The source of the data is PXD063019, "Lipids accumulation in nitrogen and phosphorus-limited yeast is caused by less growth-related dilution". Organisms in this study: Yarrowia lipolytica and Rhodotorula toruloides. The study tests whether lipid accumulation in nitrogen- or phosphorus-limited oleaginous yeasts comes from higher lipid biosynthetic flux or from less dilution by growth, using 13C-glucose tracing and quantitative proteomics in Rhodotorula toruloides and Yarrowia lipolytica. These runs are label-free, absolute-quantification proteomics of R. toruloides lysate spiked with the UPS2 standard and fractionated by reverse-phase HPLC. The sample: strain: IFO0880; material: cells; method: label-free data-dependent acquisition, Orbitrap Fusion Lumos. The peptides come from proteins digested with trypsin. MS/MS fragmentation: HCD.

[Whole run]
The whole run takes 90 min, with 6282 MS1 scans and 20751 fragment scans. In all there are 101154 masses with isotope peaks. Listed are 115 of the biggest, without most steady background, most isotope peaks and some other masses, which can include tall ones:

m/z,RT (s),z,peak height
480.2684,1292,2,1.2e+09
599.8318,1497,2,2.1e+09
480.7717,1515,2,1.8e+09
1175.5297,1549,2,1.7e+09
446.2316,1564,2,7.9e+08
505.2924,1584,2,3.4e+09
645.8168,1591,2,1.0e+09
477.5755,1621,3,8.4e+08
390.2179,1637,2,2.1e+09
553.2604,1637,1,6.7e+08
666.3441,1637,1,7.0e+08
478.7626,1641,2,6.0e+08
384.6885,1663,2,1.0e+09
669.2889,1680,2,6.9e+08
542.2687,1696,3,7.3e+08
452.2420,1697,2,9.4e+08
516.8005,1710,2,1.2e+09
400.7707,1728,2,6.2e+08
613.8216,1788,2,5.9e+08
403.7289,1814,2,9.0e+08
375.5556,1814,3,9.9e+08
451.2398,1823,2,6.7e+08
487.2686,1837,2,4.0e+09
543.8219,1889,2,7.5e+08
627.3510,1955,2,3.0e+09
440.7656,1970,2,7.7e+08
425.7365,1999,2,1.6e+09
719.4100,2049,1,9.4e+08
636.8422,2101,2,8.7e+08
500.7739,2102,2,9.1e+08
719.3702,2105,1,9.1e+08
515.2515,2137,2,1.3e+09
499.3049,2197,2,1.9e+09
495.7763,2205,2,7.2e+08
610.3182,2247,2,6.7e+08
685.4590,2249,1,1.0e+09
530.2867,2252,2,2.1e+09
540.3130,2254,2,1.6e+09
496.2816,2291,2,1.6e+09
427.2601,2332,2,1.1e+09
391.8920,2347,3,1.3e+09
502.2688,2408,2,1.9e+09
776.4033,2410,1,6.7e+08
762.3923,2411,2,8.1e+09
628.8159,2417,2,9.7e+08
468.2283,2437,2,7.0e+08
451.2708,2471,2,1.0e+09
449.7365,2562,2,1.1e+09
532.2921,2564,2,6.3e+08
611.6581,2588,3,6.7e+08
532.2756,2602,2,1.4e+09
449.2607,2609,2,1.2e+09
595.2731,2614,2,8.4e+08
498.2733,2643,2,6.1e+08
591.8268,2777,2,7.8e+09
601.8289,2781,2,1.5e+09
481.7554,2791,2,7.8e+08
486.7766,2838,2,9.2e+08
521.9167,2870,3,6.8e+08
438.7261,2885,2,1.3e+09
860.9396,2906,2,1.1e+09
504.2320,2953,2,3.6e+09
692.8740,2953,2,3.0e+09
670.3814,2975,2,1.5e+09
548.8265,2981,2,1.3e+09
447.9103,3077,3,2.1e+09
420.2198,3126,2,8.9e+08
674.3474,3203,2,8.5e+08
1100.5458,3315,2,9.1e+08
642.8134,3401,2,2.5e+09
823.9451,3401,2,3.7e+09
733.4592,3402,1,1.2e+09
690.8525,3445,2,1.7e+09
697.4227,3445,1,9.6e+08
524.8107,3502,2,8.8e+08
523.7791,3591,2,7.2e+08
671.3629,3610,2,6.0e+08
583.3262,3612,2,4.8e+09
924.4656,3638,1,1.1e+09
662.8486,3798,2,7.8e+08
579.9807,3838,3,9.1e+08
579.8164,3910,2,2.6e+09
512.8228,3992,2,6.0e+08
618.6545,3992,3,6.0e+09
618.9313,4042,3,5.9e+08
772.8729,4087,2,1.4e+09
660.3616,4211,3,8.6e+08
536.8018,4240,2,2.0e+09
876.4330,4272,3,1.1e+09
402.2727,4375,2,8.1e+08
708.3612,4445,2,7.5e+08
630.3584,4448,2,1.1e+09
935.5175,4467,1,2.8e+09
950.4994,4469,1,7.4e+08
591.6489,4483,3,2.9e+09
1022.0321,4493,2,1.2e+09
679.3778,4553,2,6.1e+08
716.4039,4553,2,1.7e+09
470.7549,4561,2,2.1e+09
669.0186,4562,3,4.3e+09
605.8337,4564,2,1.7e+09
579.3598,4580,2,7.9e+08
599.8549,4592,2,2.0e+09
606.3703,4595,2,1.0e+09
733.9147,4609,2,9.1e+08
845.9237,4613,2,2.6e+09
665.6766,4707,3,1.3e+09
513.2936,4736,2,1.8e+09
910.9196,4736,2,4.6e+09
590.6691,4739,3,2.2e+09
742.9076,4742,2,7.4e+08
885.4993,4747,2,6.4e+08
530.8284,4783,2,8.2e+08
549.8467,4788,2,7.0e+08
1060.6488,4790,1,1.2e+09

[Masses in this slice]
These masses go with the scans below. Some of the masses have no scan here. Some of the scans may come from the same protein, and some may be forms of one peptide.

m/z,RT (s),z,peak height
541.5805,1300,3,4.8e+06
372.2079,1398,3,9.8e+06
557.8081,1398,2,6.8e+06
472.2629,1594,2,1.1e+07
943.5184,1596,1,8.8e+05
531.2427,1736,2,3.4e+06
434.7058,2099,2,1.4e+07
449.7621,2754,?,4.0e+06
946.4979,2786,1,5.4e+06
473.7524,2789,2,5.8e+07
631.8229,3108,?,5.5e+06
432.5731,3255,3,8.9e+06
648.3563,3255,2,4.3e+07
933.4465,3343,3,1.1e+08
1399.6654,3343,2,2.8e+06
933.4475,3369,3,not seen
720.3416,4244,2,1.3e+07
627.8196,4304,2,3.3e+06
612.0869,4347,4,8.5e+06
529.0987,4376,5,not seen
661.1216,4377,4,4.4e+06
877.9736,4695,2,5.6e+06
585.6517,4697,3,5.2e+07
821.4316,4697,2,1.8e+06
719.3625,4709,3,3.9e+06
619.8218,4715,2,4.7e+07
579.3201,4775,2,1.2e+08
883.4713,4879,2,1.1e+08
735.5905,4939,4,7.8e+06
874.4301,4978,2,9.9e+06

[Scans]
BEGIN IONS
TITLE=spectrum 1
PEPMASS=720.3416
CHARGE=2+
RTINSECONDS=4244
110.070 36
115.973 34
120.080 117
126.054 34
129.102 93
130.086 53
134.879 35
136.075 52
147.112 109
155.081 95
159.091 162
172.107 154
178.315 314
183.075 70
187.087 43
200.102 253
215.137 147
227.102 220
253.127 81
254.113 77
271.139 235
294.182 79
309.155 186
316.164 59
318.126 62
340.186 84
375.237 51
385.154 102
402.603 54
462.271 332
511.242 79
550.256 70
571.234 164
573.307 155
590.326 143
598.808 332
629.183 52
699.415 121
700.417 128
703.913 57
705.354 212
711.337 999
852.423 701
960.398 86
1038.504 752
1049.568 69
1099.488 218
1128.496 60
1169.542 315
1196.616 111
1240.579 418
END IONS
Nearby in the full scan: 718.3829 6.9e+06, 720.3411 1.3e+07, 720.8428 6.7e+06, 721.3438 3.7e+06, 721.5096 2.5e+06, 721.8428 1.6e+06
Marked peaks: 711.337 [parent-H2O++], 1038.504 [y8], 852.423 [y7], 1240.579 [y10], 462.271 [y4], 1169.542 [y9], 200.102 [b2], 271.139 [b3], 705.354 [y6], 571.234 [b5-NH3], 159.091 [W immonium], 573.307 [y5-NH3], 172.107 [a2], 590.326 [y5], 120.080 [F immonium], 147.112 [y1], 385.154 [b4-NH3], 129.102 [y1-H2O], 960.398 [b8-H2O], 253.127 [b3-H2O], 511.242 [y8-NH3++], 294.182 [y2], 254.113 [b3-NH3], 183.075 [b2-NH3], 318.126 [internal-MW], 1128.496 [b10-H2O], 316.164 [internal-PAF], 130.086 [y1-NH3]
Possible peptides:
1. QAAMWFDQPAFK (prob. 99%)
Protein: Spb1 C-terminal domain-domain containing protein (AAT19DRAFT_14186, A0A2T0AAY0)

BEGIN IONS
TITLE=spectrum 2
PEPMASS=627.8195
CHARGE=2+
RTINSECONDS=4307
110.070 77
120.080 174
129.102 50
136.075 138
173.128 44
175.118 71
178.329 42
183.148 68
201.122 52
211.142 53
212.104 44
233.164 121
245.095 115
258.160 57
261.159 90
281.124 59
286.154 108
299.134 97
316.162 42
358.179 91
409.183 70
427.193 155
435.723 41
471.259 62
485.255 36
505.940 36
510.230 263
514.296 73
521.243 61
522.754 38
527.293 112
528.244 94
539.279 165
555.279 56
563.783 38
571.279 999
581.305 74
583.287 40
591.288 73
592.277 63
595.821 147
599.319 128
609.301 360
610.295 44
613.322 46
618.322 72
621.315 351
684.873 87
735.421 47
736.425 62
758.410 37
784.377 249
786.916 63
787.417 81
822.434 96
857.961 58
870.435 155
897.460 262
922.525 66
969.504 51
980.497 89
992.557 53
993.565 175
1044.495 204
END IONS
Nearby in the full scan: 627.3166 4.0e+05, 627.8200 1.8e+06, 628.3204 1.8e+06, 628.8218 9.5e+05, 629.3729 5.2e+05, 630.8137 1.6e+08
Marked peaks: 571.279 [y8++], 621.315 [y4], 897.460 [y6], 784.377 [y5], 1044.495 [y7], 539.279 [y8-CH4SO++], 595.821 [parent-CH4SO++], 136.075 [Y immonium], 358.179 [b3], 980.497 [y7-CH4SO], 175.118 [y1], 183.148 [a2], 471.259 [b4], 521.243 [internal-PM(ox)LY], 211.142 [b2], 522.754 [y7++]
Possible peptides:
1. LPM(ox)LYPYWR (prob. 99%)
Protein: RHTO0S07e04610g1_1 (RHTO0S_07e04610g, A0A061B020)

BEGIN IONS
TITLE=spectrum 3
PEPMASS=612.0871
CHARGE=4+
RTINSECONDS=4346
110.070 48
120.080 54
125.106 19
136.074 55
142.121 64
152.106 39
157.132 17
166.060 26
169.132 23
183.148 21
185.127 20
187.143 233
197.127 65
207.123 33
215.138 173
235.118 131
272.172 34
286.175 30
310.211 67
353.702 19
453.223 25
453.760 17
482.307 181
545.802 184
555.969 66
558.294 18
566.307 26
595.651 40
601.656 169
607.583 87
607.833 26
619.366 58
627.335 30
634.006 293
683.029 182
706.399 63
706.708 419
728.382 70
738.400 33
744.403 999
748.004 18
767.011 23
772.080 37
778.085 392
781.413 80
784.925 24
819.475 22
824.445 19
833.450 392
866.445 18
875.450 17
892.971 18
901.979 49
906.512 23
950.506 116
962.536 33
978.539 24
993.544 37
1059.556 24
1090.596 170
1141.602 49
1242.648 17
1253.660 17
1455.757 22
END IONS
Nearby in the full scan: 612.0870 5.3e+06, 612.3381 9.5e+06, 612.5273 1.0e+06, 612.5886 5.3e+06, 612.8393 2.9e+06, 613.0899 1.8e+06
Marked peaks: 744.403 [y20+++], 706.708 [y19+++], 778.085 [y21+++], 833.450 [y15++], 634.006 [y17+++], 187.143 [a2], 545.802 [y10++], 683.029 [y18+++], 482.307 [y4], 215.138 [b2], 1090.596 [y10], 601.656 [y16+++], 235.118 [internal-PH], 950.506 [y17++], 607.583 [parent-H2O++++], 728.382 [y13++], 310.211 [b3-H2O], 555.969 [y15+++], 197.127 [b2-H2O], 706.399 [y6], 619.366 [y5], 136.074 [Y immonium], 120.080 [F immonium], 901.979 [y16++], 110.070 [H immonium], 993.544 [y9], 272.172 [y2], 207.123 [internal-PH-CO], 286.175 [internal-TLA], 627.335 [y11++], 607.833 [parent-NH3++++], 453.223 [internal-AFPH], 1059.556 [y19++], 784.925 [y14++], 906.512 [y8], 1455.757 [y13], 819.475 [y7], 185.127 [internal-LA], 353.702 [y6++], 824.445 [y15-H2O++], 892.971 [y16-H2O++], 1253.660 [y11], 157.132 [internal-LA-CO], 453.760 [y8++]
Possible peptides:
1. LTLAFPHPITTYPSSLSHPIPR (prob. 99%)
Protein: BY PROTMAP: gi|342320931|gb|EGU12869.1| Proteophosphoglycan ppg4 [Rhodotorula glutinis ATCC 204091] (FGENESH: predicted gene_5.295, A0A0K3CAW4)

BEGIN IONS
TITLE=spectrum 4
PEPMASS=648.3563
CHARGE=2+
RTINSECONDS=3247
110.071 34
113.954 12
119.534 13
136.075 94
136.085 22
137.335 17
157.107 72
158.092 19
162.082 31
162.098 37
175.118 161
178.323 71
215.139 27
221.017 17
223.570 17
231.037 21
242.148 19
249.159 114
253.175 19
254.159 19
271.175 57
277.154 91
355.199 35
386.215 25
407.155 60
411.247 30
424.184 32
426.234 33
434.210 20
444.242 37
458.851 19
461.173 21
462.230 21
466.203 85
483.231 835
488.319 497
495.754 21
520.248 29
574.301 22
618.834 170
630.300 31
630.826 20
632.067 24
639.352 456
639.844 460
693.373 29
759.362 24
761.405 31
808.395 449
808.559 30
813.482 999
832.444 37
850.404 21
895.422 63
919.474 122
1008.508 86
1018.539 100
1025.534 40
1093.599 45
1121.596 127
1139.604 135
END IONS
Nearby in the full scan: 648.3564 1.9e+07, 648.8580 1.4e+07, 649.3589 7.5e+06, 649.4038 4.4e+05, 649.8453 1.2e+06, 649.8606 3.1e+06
Marked peaks: 813.482 [y7], 483.231 [b4], 488.319 [y4], 639.844 [parent-NH3++], 639.352 [parent-H2O++], 808.395 [b7], 175.118 [y1], 1139.604 [y10], 1121.596 [b10], 1008.508 [b9], 466.203 [b4-NH3], 157.107 [y1-H2O], 895.422 [b8], 271.175 [y2-NH3], 1093.599 [a10], 1025.534 [y9-NH3], 424.184 [internal-PNDP], 693.373 [b6], 495.754 [b9-H2O++], 254.159 [b2], 158.092 [y1-NH3]
Possible peptides:
1. RPNDPIDSIIR (prob. 99%)
Protein: BY PROTMAP: gi|472582581|gb|EMS20259.1| pentatricopeptide repeat protein [Rhodosporidium toruloides NP11] (FGENESH: predicted gene_5.372, A0A0K3CIC4)

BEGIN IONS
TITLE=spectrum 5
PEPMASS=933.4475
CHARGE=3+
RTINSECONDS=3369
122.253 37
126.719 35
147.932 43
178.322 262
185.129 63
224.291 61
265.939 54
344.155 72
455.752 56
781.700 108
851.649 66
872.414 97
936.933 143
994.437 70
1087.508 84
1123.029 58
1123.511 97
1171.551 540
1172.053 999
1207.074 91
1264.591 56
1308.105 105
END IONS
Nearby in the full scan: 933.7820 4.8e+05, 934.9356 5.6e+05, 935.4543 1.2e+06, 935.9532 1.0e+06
Marked peaks: 1172.053 [y20++ iso1], 1171.551 [y20++], 936.933 [y15++], 872.414 [y14++], 1207.074 [y21++], 1087.508 [y18++], 344.155 [internal-ASNA], 185.129 [b2], 1123.029 [y19++]
Possible peptides:
1. LASNAPASVDEPTYREPSTYETMIR (prob. 90%)
Protein: BY PROTMAP: gi|472582581|gb|EMS20259.1| pentatricopeptide repeat protein [Rhodosporidium toruloides NP11] (FGENESH: predicted gene_5.372, A0A0K3CIC4)

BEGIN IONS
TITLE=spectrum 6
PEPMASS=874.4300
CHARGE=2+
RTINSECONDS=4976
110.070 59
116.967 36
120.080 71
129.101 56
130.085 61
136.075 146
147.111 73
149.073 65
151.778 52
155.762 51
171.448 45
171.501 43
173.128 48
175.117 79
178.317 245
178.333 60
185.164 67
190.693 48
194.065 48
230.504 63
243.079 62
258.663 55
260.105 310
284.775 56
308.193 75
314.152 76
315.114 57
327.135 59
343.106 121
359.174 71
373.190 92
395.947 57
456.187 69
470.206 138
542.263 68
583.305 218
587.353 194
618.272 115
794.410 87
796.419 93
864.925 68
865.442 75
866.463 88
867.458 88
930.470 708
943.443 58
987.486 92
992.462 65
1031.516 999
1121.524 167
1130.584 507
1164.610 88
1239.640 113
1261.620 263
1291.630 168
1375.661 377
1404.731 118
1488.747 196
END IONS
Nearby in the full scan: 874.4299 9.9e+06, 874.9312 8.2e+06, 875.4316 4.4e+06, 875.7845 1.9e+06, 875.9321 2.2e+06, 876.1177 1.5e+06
Marked peaks: 1031.516 [y9], 930.470 [y8], 1130.584 [y10], 1375.661 [y12], 260.105 [b2], 1261.620 [y11], 1488.747 [y13], 587.353 [y5], 470.206 [b4-NH3], 618.272 [b5], 373.190 [b3], 175.117 [y1], 359.174 [internal-LNM], 243.079 [b2-NH3]
Possible peptides:
1. MQLNMVTPMDIGLER (prob. 99%)
Protein: Spb1 C-terminal domain-domain containing protein (AAT19DRAFT_14186, A0A2T0AAY0)

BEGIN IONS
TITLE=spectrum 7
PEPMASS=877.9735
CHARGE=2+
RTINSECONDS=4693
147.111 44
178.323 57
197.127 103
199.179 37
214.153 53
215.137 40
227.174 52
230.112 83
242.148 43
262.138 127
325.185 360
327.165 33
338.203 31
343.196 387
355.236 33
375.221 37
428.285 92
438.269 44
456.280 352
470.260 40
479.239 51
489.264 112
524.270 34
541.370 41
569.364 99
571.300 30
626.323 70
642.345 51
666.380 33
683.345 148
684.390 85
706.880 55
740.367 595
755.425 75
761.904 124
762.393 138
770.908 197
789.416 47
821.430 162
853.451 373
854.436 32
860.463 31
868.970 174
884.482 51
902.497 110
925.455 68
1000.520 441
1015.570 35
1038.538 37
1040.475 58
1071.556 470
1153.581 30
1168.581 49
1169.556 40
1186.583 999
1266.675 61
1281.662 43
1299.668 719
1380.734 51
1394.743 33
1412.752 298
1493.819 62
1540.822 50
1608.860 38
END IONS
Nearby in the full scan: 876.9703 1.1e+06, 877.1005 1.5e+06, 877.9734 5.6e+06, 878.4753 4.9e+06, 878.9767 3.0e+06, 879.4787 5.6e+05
Marked peaks: 1186.583 [y11], 1299.668 [y12], 740.367 [y7], 1071.556 [y10], 1000.520 [y9], 343.196 [b3], 853.451 [y8], 325.185 [b3-H2O], 456.280 [b4], 1412.752 [y13], 770.908 [y14++], 868.970 [parent-H2O++], 821.430 [y15++], 683.345 [y6], 762.393 [y14-NH3++], 262.138 [y2], 761.904 [y14-H2O++], 489.264 [y4], 902.497 [b8], 197.127 [b2-H2O], 569.364 [b5], 428.285 [a4], 684.390 [b6], 230.112 [internal-TQ], 755.425 [b7], 626.323 [y5], 1493.819 [b14], 1266.675 [b12], 706.880 [y13++], 214.153 [internal-QL-CO], 227.174 [internal-LL], 1380.734 [b13], 884.482 [b8-H2O], 1540.822 [y14], 1168.581 [y11-H2O], 147.111 [y1], 438.269 [b4-H2O], 1281.662 [y12-H2O], 242.148 [internal-QL], 541.370 [a5], 215.137 [b2], 1169.556 [y11-NH3], 470.260 [internal-QLLD], 375.221 [y3], 199.179 [internal-LL-CO], 1015.570 [b9], 1394.743 [y13-H2O], 666.380 [b6-H2O]
Possible peptides:
1. LTQLLDAFIGGHNIDK (prob. 99%)
Protein: BY PROTMAP: gi|472582581|gb|EMS20259.1| pentatricopeptide repeat protein [Rhodosporidium toruloides NP11] (FGENESH: predicted gene_5.372, A0A0K3CIC4)

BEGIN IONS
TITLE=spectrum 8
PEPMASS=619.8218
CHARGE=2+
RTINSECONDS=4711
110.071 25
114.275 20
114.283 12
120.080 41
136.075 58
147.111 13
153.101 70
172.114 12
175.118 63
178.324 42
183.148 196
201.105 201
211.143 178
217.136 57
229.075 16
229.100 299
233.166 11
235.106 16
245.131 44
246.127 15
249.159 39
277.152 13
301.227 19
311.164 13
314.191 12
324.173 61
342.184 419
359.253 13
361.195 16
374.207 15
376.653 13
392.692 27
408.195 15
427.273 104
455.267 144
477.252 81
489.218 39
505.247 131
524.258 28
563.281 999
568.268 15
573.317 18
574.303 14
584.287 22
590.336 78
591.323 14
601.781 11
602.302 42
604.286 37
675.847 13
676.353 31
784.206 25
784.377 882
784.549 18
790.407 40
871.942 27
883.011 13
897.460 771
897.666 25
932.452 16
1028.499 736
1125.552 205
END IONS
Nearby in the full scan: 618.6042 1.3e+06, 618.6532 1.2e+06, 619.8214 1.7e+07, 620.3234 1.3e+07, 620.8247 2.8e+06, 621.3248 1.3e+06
Against scan 2, the neutral mass is about 16.00 Da lighter. The peaks in common include that scan's b2, y1, y5 and y6. Moved by the same mass, divided by the ion's charge: that scan's b3 to 342.184, b4 to 455.267, y7 to 1028.499, y8++ to 563.281.
Marked peaks: 563.281 [y8++], 784.377 [y5], 897.460 [y6], 1028.499 [y7], 342.184 [b3], 229.100 [internal-PM], 1125.552 [y8], 201.105 [internal-PM-CO], 183.148 [a2], 211.143 [b2], 455.267 [b4], 505.247 [internal-PMLY], 427.273 [a4], 175.118 [y1], 324.173 [b3-H2O], 136.075 [Y immonium], 217.136 [internal-ML-CO], 245.131 [internal-ML], 602.302 [internal-PMLYP], 249.159 [internal-LY-CO], 604.286 [y4-NH3], 524.258 [y3], 392.692 [y5++], 361.195 [y2], 408.195 [internal-MLY], 374.207 [internal-LYP], 277.152 [internal-LY], 314.191 [a3]
Possible peptides:
1. LPMLYPYWR (prob. 99%)
Protein: RHTO0S07e04610g1_1 (RHTO0S_07e04610g, A0A061B020)

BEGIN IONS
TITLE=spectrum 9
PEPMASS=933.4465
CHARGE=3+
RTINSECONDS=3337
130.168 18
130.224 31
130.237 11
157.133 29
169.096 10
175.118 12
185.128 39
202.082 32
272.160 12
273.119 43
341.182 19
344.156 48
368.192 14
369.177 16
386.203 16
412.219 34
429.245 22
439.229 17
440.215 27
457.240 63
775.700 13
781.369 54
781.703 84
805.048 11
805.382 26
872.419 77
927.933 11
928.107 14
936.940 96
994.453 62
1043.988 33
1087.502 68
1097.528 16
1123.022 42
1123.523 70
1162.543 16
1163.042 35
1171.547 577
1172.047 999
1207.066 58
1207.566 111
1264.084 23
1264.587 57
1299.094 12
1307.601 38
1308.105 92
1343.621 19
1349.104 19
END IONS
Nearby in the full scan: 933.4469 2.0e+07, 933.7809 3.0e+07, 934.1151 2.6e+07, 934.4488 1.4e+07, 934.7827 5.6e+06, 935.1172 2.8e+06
Same precursor as scan 5. Shared peaks include that scan's b2, y14++, y15++, y18++, y19++, y20++ and y21++.
Marked peaks: 1172.047 [y20++ iso1], 1171.547 [y20++], 1207.566 [y21++ iso1], 936.940 [y15++], 1308.105 [y23++ iso1], 872.419 [y14++], 1123.523 [y19++ iso1], 1087.502 [y18++], 457.240 [b5], 994.453 [y16++], 1207.066 [y21++], 1264.587 [y22++ iso1], 344.156 [internal-ASNA], 273.119 [internal-ASN], 1123.022 [y19++], 185.128 [b2], 1307.601 [y23++], 1163.042 [y20-NH3++], 1043.988 [y17++], 202.082 [internal-SN], 157.133 [a2], 440.215 [b5-NH3], 1264.084 [y22++], 429.245 [a5], 439.229 [b5-H2O], 369.177 [b4-NH3], 1097.528 [y9], 1162.543 [y20-H2O++], 386.203 [b4], 368.192 [b4-H2O], 272.160 [b3], 1299.094 [y23-NH3++], 175.118 [y1], 927.933 [y15-H2O++], 169.096 [internal-AP]
Possible peptides:
1. LASNAPASVDEPTYREPSTYETMIR (prob. 99%)
Protein: BY PROTMAP: gi|472582581|gb|EMS20259.1| pentatricopeptide repeat protein [Rhodosporidium toruloides NP11] (FGENESH: predicted gene_5.372, A0A0K3CIC4)

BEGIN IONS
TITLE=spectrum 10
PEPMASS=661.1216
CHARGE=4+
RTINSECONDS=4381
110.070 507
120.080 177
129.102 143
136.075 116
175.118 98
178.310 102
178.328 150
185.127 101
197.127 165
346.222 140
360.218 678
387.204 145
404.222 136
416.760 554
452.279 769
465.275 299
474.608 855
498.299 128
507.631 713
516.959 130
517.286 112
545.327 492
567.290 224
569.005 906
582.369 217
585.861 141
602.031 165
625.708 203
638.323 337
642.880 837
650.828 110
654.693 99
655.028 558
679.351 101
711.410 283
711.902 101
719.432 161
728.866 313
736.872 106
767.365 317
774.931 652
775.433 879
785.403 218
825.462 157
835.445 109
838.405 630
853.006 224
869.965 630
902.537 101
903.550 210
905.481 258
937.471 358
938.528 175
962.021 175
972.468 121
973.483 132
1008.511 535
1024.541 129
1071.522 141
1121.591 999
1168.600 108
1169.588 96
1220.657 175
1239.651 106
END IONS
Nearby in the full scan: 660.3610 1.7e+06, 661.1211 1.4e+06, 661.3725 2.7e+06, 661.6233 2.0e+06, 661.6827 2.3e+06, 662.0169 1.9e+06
Marked peaks: 1121.591 [y11], 569.005 [b16+++], 474.608 [b13+++], 642.880 [b12++], 452.279 [b8++], 507.631 [b14+++], 360.218 [b6++], 838.405 [y8], 869.965 [y17++], 416.760 [b7++], 1008.511 [y10], 110.070 [H immonium], 545.327 [b15+++], 937.471 [y9], 638.323 [y6], 767.365 [y7], 711.410 [b13++], 905.481 [y18++], 853.006 [b16++], 567.290 [y5], 582.369 [b5], 903.550 [b8], 625.708 [b18+++], 1220.657 [y12], 962.021 [y19++], 197.127 [internal-PV], 602.031 [b17+++], 719.432 [b6], 387.204 [y4-NH3], 585.861 [b11++], 404.222 [y4], 136.075 [Y immonium], 185.127 [internal-LA], 902.537 [b17++], 175.118 [y1]
Possible peptides:
1. LRNVVHLAPVANHVLAVAEAYSAAR (prob. 99%)
Protein: BY PROTMAP: gi|472582581|gb|EMS20259.1| pentatricopeptide repeat protein [Rhodosporidium toruloides NP11] (FGENESH: predicted gene_5.372, A0A0K3CIC4)

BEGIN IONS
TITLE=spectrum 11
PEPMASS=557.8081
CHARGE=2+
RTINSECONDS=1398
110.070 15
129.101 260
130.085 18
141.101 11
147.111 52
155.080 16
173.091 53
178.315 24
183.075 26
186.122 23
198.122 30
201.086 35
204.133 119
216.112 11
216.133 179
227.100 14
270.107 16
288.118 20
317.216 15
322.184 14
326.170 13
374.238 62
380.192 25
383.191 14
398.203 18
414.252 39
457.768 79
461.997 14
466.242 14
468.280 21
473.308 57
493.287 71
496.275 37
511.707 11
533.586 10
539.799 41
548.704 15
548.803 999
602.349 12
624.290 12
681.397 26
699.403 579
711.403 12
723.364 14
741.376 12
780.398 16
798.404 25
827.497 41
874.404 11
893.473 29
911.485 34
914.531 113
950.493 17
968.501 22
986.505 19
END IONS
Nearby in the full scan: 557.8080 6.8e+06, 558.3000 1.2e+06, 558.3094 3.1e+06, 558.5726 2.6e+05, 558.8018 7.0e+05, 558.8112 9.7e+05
Marked peaks: 548.803 [parent-H2O++], 699.403 [y7], 129.101 [y1-H2O], 216.133 [internal-SK], 204.133 [y2], 914.531 [y9], 457.768 [y9++], 493.287 [y10++], 374.238 [y4], 473.308 [y5], 173.091 [a2], 147.111 [y1], 827.497 [y8], 414.252 [y8++], 496.275 [internal-PEVGL], 201.086 [b2], 911.485 [b9], 198.122 [internal-SK-H2O], 893.473 [b9-H2O], 681.397 [y7-H2O], 183.075 [b2-H2O], 798.404 [b8], 186.122 [y2-H2O], 968.501 [b10], 288.118 [b3], 130.085 [y1-NH3], 398.203 [b4-H2O], 950.493 [b10-H2O], 270.107 [b3-H2O], 317.216 [y3], 383.191 [internal-PEVG], 723.364 [b7-H2O], 227.100 [internal-PE], 326.170 [internal-PEV], 624.290 [b6-H2O], 602.349 [y6], 741.376 [b7]
Possible peptides:
1. EASKPEVGLGK (prob. 99%)
Protein: RHTO0S07e04610g1_1 (RHTO0S_07e04610g, A0A061B020)

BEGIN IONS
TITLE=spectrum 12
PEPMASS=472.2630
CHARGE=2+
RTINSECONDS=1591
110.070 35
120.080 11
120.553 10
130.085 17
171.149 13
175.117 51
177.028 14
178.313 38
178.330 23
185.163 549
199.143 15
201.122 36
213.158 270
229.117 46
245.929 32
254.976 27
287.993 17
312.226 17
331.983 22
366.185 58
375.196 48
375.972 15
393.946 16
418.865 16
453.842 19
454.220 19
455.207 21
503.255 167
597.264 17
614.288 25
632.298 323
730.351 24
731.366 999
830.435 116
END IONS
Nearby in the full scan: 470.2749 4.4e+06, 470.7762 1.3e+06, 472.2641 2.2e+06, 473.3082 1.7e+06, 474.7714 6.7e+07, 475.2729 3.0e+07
Marked peaks: 731.366 [y6], 185.163 [a2], 632.298 [y5], 213.158 [b2], 503.255 [y4], 830.435 [y7], 366.185 [y6++], 175.117 [y1], 375.196 [y3], 229.117 [internal-VE], 201.122 [internal-VE-CO], 614.288 [y5-H2O], 312.226 [b3], 199.143 [internal-VV], 171.149 [internal-VV-CO]
Possible peptides:
1. LVVEQAER (prob. 99%)
Protein: Ornithine cyclodeaminase (FGENESH: predicted gene_6.406, A0A0K3CF91)

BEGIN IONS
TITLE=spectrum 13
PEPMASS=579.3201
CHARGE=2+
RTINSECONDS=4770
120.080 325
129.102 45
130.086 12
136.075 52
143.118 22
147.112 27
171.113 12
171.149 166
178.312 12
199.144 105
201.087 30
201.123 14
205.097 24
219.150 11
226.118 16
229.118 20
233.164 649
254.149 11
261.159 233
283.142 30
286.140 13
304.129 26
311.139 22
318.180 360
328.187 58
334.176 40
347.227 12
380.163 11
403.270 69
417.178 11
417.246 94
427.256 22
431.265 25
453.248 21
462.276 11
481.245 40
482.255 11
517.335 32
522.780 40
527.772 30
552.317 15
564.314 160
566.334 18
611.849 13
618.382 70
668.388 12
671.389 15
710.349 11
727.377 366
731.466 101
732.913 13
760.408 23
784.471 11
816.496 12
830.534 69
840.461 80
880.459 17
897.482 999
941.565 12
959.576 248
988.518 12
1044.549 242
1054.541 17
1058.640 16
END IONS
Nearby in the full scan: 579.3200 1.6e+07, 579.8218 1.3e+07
Marked peaks: 897.482 [b8], 233.164 [a2], 727.377 [y6], 318.180 [b3], 120.080 [F immonium], 1044.549 [y9], 261.159 [b2], 564.314 [y5], 417.246 [y4], 840.461 [b7], 403.270 [a4], 136.075 [Y immonium], 129.102 [y1-H2O], 334.176 [internal-GLY], 522.780 [y9++], 481.245 [internal-FGLY], 283.142 [internal-YF-CO], 147.112 [y1], 431.265 [b4], 205.097 [internal-FG], 311.139 [internal-YF], 143.118 [internal-GL-CO], 880.459 [y8-NH3], 171.113 [internal-GL], 130.086 [y1-NH3], 710.349 [y6-NH3]
Possible peptides:
1. LFGLYFVGNK (prob. 99%)
Protein: F-actin-capping protein subunit alpha (AAT19DRAFT_10760, A0A2S9ZY01)
Apparently also in the isolation window: VVEVLTGLLSK, 2+, precursor 579.36. Ions: 199.144 [b2], 328.187 [b3], 347.227 [y3], 427.256 [b4], 517.335 [y5], 618.382 [y6], 731.466 [y7], 830.534 [y8], 959.576 [y9], 1058.640 [y10]

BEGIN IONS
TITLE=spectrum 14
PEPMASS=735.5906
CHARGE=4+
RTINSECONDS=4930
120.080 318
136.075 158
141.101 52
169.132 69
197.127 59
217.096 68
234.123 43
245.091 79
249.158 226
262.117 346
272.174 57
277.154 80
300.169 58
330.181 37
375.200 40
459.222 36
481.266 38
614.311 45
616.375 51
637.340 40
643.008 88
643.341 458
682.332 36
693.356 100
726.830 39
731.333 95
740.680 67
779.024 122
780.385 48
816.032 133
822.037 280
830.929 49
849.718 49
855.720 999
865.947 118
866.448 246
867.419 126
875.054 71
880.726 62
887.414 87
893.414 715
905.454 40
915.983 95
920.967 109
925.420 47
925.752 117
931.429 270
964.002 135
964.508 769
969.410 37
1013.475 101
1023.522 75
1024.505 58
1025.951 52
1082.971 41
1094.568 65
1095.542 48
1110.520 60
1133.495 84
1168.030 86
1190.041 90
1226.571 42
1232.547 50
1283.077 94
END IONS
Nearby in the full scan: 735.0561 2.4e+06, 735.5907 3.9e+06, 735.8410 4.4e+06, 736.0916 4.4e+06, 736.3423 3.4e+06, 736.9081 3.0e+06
Marked peaks: nothing assigned
Possible peptides: not identified

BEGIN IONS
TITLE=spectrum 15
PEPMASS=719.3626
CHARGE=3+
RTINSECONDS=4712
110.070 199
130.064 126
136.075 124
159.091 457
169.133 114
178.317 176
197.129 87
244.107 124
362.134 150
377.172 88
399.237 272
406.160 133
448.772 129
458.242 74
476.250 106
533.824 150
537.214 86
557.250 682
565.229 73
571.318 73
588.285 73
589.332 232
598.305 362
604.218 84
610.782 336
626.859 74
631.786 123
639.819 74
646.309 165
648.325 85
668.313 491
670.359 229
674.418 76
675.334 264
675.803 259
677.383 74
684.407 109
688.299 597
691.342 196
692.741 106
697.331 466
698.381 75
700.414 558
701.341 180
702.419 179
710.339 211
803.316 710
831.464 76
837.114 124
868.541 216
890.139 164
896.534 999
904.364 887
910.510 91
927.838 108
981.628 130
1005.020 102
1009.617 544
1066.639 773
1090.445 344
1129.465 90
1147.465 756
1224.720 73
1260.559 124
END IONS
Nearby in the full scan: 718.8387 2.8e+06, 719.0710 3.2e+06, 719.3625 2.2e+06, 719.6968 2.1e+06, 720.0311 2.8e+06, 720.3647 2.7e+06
Marked peaks: 896.534 [b8], 904.364 [y7], 1066.639 [b10], 1147.465 [y9], 803.316 [y6], 557.250 [y4], 700.414 [b6], 1009.617 [b9], 159.091 [W immonium], 1090.445 [y8], 399.237 [b7++], 868.541 [a8], 533.824 [b10++], 981.628 [a9], 448.772 [b8++], 244.107 [internal-GW], 136.075 [Y immonium], 1260.559 [y10], 169.133 [internal-PV-CO], 197.129 [internal-PV], 537.214 [y8-NH3++], 677.383 [b12++], 626.859 [b11++], 458.242 [internal-IGWT], 565.229 [y9-H2O++]
Possible peptides:
1. LVRPYAPVIGWTDMPC(nem)GR (prob. 99%)
Protein: RNA polymerase Rpc34 subunit-domain containing protein (FGENESH: predicted gene_3.663, A0A0K3CGR5)

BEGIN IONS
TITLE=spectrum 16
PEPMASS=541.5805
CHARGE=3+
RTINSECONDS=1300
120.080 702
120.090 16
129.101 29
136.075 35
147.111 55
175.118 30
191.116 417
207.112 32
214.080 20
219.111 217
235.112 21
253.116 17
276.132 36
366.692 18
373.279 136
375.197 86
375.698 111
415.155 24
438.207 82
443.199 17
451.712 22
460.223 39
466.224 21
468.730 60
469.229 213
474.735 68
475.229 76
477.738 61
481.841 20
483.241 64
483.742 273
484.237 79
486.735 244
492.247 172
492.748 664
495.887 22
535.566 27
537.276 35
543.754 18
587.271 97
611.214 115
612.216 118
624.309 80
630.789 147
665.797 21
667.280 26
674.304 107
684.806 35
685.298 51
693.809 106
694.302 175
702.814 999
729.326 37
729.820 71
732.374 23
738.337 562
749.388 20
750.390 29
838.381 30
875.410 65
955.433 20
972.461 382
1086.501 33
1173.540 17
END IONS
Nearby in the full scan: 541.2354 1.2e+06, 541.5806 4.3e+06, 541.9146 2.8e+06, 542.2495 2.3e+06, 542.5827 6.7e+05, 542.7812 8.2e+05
Marked peaks: 702.814 [y14++], 120.080 [F immonium], 738.337 [y15++], 191.116 [a2], 972.461 [y9], 486.735 [y9++], 219.111 [b2], 694.302 [y14-NH3++], 630.789 [y12++], 674.304 [y13++], 693.809 [y14-H2O++], 587.271 [y11++], 438.207 [y8++], 624.309 [y6], 729.820 [y15-NH3++], 875.410 [y8], 729.326 [y15-H2O++], 276.132 [b3], 537.276 [y5], 1086.501 [y10], 175.118 [y1], 665.797 [y13-NH3++], 955.433 [y9-NH3], 543.754 [y10++], 443.199 [b9++], 1173.540 [y11]
Possible peptides:
1. FAGSSSNPHNSSGFAR (prob. 99%)
Protein: Proteophosphoglycan 5 (AAT19DRAFT_14114, A0A2T0AAR9)

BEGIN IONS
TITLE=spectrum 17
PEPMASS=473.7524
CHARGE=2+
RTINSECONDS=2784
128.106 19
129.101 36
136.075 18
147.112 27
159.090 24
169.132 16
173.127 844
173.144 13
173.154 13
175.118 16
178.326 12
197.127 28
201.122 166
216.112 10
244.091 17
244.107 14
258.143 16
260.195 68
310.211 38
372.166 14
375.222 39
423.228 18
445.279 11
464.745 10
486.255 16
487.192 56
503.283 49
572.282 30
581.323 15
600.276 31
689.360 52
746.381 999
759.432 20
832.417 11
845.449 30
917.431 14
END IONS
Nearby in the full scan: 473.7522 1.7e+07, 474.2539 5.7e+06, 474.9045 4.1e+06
Marked peaks: 746.381 [y6], 173.127 [a2], 201.122 [b2], 260.195 [y2], 487.192 [internal-GWQD], 689.360 [y5], 503.283 [y4], 375.222 [y3], 129.101 [y1-H2O], 845.449 [y7], 572.282 [b5], 147.112 [y1], 159.090 [W immonium], 423.228 [y7++], 244.091 [internal-QD], 486.255 [y4-NH3], 258.143 [b3], 372.166 [internal-GWQ], 244.107 [internal-GW], 464.745 [parent-H2O++], 216.112 [internal-GW-CO]
Possible peptides:
1. TVGWQDLK (prob. 99%)
Protein: RRM domain-containing protein (AAT19DRAFT_12053, A0A2T0AF58)

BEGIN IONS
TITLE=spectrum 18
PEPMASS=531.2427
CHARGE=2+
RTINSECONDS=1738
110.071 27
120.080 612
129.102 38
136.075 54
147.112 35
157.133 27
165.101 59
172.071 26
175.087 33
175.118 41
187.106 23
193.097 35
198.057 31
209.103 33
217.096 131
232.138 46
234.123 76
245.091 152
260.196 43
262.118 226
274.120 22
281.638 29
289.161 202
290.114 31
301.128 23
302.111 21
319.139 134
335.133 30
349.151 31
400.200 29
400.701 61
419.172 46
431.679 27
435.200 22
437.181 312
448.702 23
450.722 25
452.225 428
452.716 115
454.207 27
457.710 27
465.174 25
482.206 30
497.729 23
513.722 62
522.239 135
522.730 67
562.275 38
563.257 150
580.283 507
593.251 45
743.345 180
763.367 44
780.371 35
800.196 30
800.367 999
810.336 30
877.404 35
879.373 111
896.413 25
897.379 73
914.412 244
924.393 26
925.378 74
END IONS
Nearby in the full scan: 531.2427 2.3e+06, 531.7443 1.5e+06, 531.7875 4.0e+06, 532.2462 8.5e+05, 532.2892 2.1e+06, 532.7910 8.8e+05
Marked peaks: 800.367 [y7], 120.080 [F immonium], 580.283 [y5], 452.225 [y4], 914.412 [y8], 262.118 [b2], 289.161 [y3], 743.345 [y6], 245.091 [b2-NH3], 563.257 [y5-NH3], 522.239 [parent-H2O++], 319.139 [b3], 234.123 [a2], 897.379 [y8-NH3], 522.730 [parent-NH3++], 136.075 [Y immonium], 232.138 [y2], 175.118 [y1], 349.151 [internal-GYQ], 482.206 [b4], 335.133 [internal-NGY], 454.207 [a4], 457.710 [y8++], 172.071 [internal-NG], 465.174 [b4-NH3], 301.128 [b3-H2O], 435.200 [y4-NH3], 302.111 [b3-NH3]
Possible peptides:
1. FNGYQYGGR (prob. 99%)
Protein: RRM domain-containing protein (AAT19DRAFT_12053, A0A2T0AF58)

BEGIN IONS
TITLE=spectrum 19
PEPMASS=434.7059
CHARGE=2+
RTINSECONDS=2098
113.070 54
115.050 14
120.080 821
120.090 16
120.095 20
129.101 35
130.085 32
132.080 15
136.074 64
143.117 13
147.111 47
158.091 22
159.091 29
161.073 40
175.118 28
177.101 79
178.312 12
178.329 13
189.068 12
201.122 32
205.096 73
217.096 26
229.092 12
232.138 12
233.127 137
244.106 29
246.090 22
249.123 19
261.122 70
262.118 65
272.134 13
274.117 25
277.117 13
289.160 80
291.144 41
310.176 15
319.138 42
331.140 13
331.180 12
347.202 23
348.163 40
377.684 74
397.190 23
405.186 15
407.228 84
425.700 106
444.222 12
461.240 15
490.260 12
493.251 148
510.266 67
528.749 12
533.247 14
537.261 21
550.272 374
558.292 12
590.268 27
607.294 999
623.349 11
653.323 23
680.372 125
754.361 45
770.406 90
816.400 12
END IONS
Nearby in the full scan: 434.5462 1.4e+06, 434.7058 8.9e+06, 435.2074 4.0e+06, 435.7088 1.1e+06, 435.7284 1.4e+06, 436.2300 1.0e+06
Marked peaks: 607.294 [y7], 120.080 [F immonium], 550.272 [y6], 493.251 [y5], 425.700 [parent-H2O++], 289.160 [y3], 177.101 [internal-GF-CO], 377.684 [y8++], 205.096 [internal-GF], 262.118 [b3], 754.361 [y8], 319.138 [b4], 291.144 [a4], 244.106 [b3-H2O], 175.118 [y1], 590.268 [y7-NH3], 158.091 [y1-NH3], 533.247 [y6-NH3], 115.050 [b2], 272.134 [y3-NH3], 232.138 [y2]
Possible peptides:
1. GGFGGGFGGR (prob. 99%)
Protein: RRM domain-containing protein (AAT19DRAFT_12053, A0A2T0AF58)
Apparently also in the isolation window: GMGLYATR, 2+, precursor 434.72. Ions: 189.068 [b2], 246.090 [b3], 347.202 [y3], 510.266 [y4], 623.349 [y5], 680.372 [y6]

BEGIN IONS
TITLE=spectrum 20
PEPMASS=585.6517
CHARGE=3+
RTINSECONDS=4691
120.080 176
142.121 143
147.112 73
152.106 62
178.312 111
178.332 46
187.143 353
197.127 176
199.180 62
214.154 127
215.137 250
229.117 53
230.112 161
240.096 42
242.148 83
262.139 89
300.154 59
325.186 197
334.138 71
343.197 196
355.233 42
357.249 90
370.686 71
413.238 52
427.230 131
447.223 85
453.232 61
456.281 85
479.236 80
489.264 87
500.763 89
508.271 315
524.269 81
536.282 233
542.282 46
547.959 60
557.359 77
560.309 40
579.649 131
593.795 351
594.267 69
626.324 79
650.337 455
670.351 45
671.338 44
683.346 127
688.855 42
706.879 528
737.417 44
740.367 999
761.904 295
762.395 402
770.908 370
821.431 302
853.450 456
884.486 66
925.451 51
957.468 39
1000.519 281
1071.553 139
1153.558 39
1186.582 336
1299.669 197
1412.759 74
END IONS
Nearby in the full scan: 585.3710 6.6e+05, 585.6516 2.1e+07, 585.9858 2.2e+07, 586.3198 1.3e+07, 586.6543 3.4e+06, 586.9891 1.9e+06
Same neutral mass as scan 7, at another charge and at about the same time. Recurring here: that scan's y9, y10, y11, y12, y13, y13++, y14++ and y15++.
Marked peaks: 740.367 [y7], 706.879 [y13++], 853.450 [y8], 650.337 [y12++], 762.395 [y14-NH3++], 770.908 [y14++], 187.143 [a2], 593.795 [y11++], 1186.582 [y11], 821.431 [y15++], 761.904 [y14-H2O++], 1000.519 [y9], 215.137 [b2], 536.282 [y10++], 325.186 [b3-H2O], 1299.669 [y12], 343.197 [b3], 197.127 [b2-H2O], 120.080 [F immonium], 230.112 [internal-TQ], 1071.553 [y10], 579.649 [parent-H2O+++], 427.230 [y8++], 683.346 [y6], 214.154 [internal-QL-CO], 262.139 [y2], 500.763 [y9++], 489.264 [y4], 456.281 [b4], 447.223 [internal-LDAF], 242.148 [internal-QL], 626.324 [y5], 1412.759 [y13], 147.112 [y1], 334.138 [internal-DAF], 370.686 [y7++], 884.486 [b8-H2O], 547.959 [y15+++], 300.154 [internal-LDA], 229.117 [internal-LD], 413.238 [internal-LLDA], 737.417 [b7-H2O], 355.233 [internal-QLL]
Possible peptides:
1. LTQLLDAFIGGHNIDK (prob. 99%)
Protein: BY PROTMAP: gi|472582581|gb|EMS20259.1| pentatricopeptide repeat protein [Rhodosporidium toruloides NP11] (FGENESH: predicted gene_5.372, A0A0K3CIC4)

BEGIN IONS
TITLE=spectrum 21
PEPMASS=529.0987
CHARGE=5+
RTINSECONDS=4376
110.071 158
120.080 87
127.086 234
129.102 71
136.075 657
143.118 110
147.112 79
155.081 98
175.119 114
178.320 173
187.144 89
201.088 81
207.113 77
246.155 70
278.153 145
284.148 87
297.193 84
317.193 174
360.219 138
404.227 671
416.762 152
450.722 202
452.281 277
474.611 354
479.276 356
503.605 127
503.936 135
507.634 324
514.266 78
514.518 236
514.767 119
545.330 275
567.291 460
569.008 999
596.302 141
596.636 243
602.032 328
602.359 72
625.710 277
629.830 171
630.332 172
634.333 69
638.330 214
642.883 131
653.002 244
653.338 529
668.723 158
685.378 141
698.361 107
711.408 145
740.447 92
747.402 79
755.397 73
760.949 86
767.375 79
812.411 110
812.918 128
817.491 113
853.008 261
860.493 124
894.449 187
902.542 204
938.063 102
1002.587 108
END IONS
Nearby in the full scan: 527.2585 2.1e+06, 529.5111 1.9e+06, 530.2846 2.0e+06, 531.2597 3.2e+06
The same neutral mass as scan 10, at another charge and at about the same time. The peaks in common include that scan's b17++, b17+++, b18+++, y1, y4, y5, y6 and y7.
Marked peaks: 569.008 [b16+++], 404.227 [y4], 136.075 [Y immonium], 567.291 [y5], 474.611 [b13+++], 602.032 [b17+++], 507.634 [b14+++], 452.281 [b8++], 625.710 [b18+++], 545.330 [b15+++], 853.008 [b16++], 127.086 [b2-NH3++], 638.330 [y6], 902.542 [b17++], 317.193 [y3], 668.723 [b19+++], 110.071 [H immonium], 416.762 [b7++], 711.408 [b13++], 360.219 [b6++], 642.883 [b12++], 175.119 [y1], 817.491 [b15++], 1002.587 [b19++], 938.063 [b18++], 284.148 [y5++], 760.949 [b14++], 201.088 [internal-AE], 767.375 [y7], 246.155 [y2]
Possible peptides:
1. LRNVVHLAPVANHVLAVAEAYSAAR (prob. 99%)
Protein: BY PROTMAP: gi|472582581|gb|EMS20259.1| pentatricopeptide repeat protein [Rhodosporidium toruloides NP11] (FGENESH: predicted gene_5.372, A0A0K3CIC4)

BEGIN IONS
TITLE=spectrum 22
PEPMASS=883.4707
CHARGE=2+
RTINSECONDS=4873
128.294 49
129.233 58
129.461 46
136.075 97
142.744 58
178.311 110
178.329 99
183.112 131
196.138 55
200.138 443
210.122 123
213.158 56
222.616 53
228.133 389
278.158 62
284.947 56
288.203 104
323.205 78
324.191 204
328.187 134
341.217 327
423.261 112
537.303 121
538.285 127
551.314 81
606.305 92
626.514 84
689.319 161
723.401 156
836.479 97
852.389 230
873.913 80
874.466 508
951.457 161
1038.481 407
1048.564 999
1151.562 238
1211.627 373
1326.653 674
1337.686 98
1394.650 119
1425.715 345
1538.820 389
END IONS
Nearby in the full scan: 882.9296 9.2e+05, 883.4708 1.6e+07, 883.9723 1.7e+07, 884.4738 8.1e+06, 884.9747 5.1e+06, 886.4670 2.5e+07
Marked peaks: 1048.564 [y9], 1326.653 [y11], 874.466 [parent-H2O++], 200.138 [a2], 228.133 [b2], 1211.627 [y10], 1425.715 [y12], 341.217 [b3], 324.191 [b3-NH3], 723.401 [y6], 328.187 [internal-LVD], 538.285 [b5-NH3], 210.122 [b2-H2O], 537.303 [b5-H2O], 423.261 [b4-NH3], 136.075 [Y immonium], 836.479 [y7], 551.314 [y4], 323.205 [b3-H2O], 213.158 [internal-VL]
Possible peptides:
1. QVLVDYPDLATYLQK (prob. 99%)
Protein: Synaptobrevin homolog YKT6 (Rt10032_c07g3164, A0A511KFJ4)

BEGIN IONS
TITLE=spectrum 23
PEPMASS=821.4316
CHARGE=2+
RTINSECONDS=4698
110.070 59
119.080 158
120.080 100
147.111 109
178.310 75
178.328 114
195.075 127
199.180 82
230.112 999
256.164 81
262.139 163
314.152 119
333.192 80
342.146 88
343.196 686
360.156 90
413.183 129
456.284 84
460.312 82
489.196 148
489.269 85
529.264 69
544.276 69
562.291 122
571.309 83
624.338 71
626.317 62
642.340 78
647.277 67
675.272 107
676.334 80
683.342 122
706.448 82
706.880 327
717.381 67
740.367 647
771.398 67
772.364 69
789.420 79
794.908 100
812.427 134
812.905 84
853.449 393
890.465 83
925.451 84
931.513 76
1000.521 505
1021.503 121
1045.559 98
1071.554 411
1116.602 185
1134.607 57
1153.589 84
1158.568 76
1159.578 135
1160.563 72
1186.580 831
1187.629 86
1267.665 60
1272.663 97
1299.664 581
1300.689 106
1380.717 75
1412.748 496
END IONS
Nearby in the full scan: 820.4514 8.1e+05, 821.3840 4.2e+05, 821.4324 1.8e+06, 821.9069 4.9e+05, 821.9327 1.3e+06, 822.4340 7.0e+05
Relative to scan 7, this peptide measures about 113.08 Da lighter. Recurring here: that scan's y7, y8, y9, y10, y11, y12, y13 and y13++. Shifted by that mass: that scan's b3 to 230.112 (b2 here), b4 to 343.196 (b3 here), b5 to 456.284 (b4 here), b6 to 571.309 (b5 here), b7 to 642.340 (b6 here).
Marked peaks: 230.112 [b2], 1186.580 [y11], 343.196 [b3], 740.367 [y7], 1299.664 [y12], 1000.521 [y9], 1412.748 [y13], 1071.554 [y10], 853.449 [y8], 706.880 [y13++], 262.139 [y2], 812.427 [parent-H2O++], 683.342 [y6], 147.111 [y1], 120.080 [F immonium], 489.269 [y4], 1153.589 [b11], 812.905 [parent-NH3++], 456.284 [b4], 571.309 [b5], 789.420 [b7], 642.340 [b6], 1380.717 [b13], 624.338 [b6-H2O], 771.398 [b7-H2O], 626.317 [y5], 1267.665 [b12], 110.070 [H immonium]
Possible peptides:
1. TQLLDAFIGGHNIDK (prob. 99%)
Protein: BY PROTMAP: gi|472582581|gb|EMS20259.1| pentatricopeptide repeat protein [Rhodosporidium toruloides NP11] (FGENESH: predicted gene_5.372, A0A0K3CIC4)

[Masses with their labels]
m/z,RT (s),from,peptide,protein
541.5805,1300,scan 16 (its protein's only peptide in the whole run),FAGSSSNPHNSSGFAR,Proteophosphoglycan 5 (A0A2T0AAR9) (rests on one peptide)
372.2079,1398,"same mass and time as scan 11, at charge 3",EASKPEVGLGK,RHTO0S07e04610g1_1 (A0A061B020)
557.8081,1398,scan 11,EASKPEVGLGK,RHTO0S07e04610g1_1 (A0A061B020)
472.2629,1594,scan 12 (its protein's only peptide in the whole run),LVVEQAER,Ornithine cyclodeaminase (A0A0K3CF91) (rests on one peptide)
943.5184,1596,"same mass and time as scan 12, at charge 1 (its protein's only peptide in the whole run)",LVVEQAER,Ornithine cyclodeaminase (A0A0K3CF91) (rests on one peptide)
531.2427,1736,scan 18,FNGYQYGGR,RRM domain-containing protein (A0A2T0AF58)
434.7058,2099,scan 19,GGFGGGFGGR,RRM domain-containing protein (A0A2T0AF58)
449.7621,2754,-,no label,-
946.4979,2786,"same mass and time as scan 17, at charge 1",TVGWQDLK,RRM domain-containing protein (A0A2T0AF58)
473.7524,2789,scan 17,TVGWQDLK,RRM domain-containing protein (A0A2T0AF58)
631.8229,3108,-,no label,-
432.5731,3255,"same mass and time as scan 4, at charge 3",RPNDPIDSIIR,BY PROTMAP: gi|472582581|gb|EMS20259.1| pentatricopeptide repeat protein [Rhodosporidium toruloides NP11] (A0A0K3CIC4)
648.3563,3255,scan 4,RPNDPIDSIIR,BY PROTMAP: gi|472582581|gb|EMS20259.1| pentatricopeptide repeat protein [Rhodosporidium toruloides NP11] (A0A0K3CIC4)
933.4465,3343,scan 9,LASNAPASVDEPTYREPSTYETMIR,BY PROTMAP: gi|472582581|gb|EMS20259.1| pentatricopeptide repeat protein [Rhodosporidium toruloides NP11] (A0A0K3CIC4)
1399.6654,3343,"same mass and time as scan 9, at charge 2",LASNAPASVDEPTYREPSTYETMIR,BY PROTMAP: gi|472582581|gb|EMS20259.1| pentatricopeptide repeat protein [Rhodosporidium toruloides NP11] (A0A0K3CIC4)
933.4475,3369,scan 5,LASNAPASVDEPTYREPSTYETMIR,BY PROTMAP: gi|472582581|gb|EMS20259.1| pentatricopeptide repeat protein [Rhodosporidium toruloides NP11] (A0A0K3CIC4)
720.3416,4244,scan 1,QAAMWFDQPAFK,Spb1 C-terminal domain-domain containing protein (A0A2T0AAY0)
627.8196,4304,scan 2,LPM(ox)LYPYWR,RHTO0S07e04610g1_1 (A0A061B020)
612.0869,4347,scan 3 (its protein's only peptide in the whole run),LTLAFPHPITTYPSSLSHPIPR,BY PROTMAP: gi|342320931|gb|EGU12869.1| Proteophosphoglycan ppg4 [Rhodotorula glutinis ATCC 204091] (A0A0K3CAW4) (rests on one peptide)
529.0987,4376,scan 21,LRNVVHLAPVANHVLAVAEAYSAAR,BY PROTMAP: gi|472582581|gb|EMS20259.1| pentatricopeptide repeat protein [Rhodosporidium toruloides NP11] (A0A0K3CIC4)
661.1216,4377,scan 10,LRNVVHLAPVANHVLAVAEAYSAAR,BY PROTMAP: gi|472582581|gb|EMS20259.1| pentatricopeptide repeat protein [Rhodosporidium toruloides NP11] (A0A0K3CIC4)
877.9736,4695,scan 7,LTQLLDAFIGGHNIDK,BY PROTMAP: gi|472582581|gb|EMS20259.1| pentatricopeptide repeat protein [Rhodosporidium toruloides NP11] (A0A0K3CIC4)
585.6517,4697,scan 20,LTQLLDAFIGGHNIDK,BY PROTMAP: gi|472582581|gb|EMS20259.1| pentatricopeptide repeat protein [Rhodosporidium toruloides NP11] (A0A0K3CIC4)
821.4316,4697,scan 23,TQLLDAFIGGHNIDK,BY PROTMAP: gi|472582581|gb|EMS20259.1| pentatricopeptide repeat protein [Rhodosporidium toruloides NP11] (A0A0K3CIC4)
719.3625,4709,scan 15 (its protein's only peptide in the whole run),LVRPYAPVIGWTDMPC(nem)GR,RNA polymerase Rpc34 subunit-domain containing protein (A0A0K3CGR5) (rests on one peptide)
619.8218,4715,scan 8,LPMLYPYWR,RHTO0S07e04610g1_1 (A0A061B020)
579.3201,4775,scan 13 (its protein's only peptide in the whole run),LFGLYFVGNK,F-actin-capping protein subunit alpha (A0A2S9ZY01) (rests on one peptide)
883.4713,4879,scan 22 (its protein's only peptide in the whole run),QVLVDYPDLATYLQK,Synaptobrevin homolog YKT6 (A0A511KFJ4) (rests on one peptide)
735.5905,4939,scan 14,no label,-
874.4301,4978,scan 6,MQLNMVTPMDIGLER,Spb1 C-terminal domain-domain containing protein (A0A2T0AAY0)

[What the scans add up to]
- Scans 1 and 6: 2 peptides of Spb1 C-terminal domain-domain containing protein (AAT19DRAFT_14186, A0A2T0AAY0). These scans cover residues 437-451 and 646-657 of its 955 residues.
- Scans 2, 8 and 11: 2 peptides of RHTO0S07e04610g1_1 (RHTO0S_07e04610g, A0A061B020). These scans cover residues 183-193 and 232-240 of its 269 residues.
- Scans 4, 5, 7, 9, 10, 20, 21 and 23: 5 peptides of BY PROTMAP: gi|472582581|gb|EMS20259.1| pentatricopeptide repeat protein [Rhodosporidium toruloides NP11] (FGENESH: predicted gene_5.372, A0A0K3CIC4). These scans cover residues 462-472, 957-981, 1163-1178 and 1585-1609 of its 1658 residues.
- Scans 17, 18 and 19: 3 peptides of RRM domain-containing protein (AAT19DRAFT_12053, A0A2T0AF58). These scans cover residues 227-236, 264-271 and 470-478 of its 520 residues.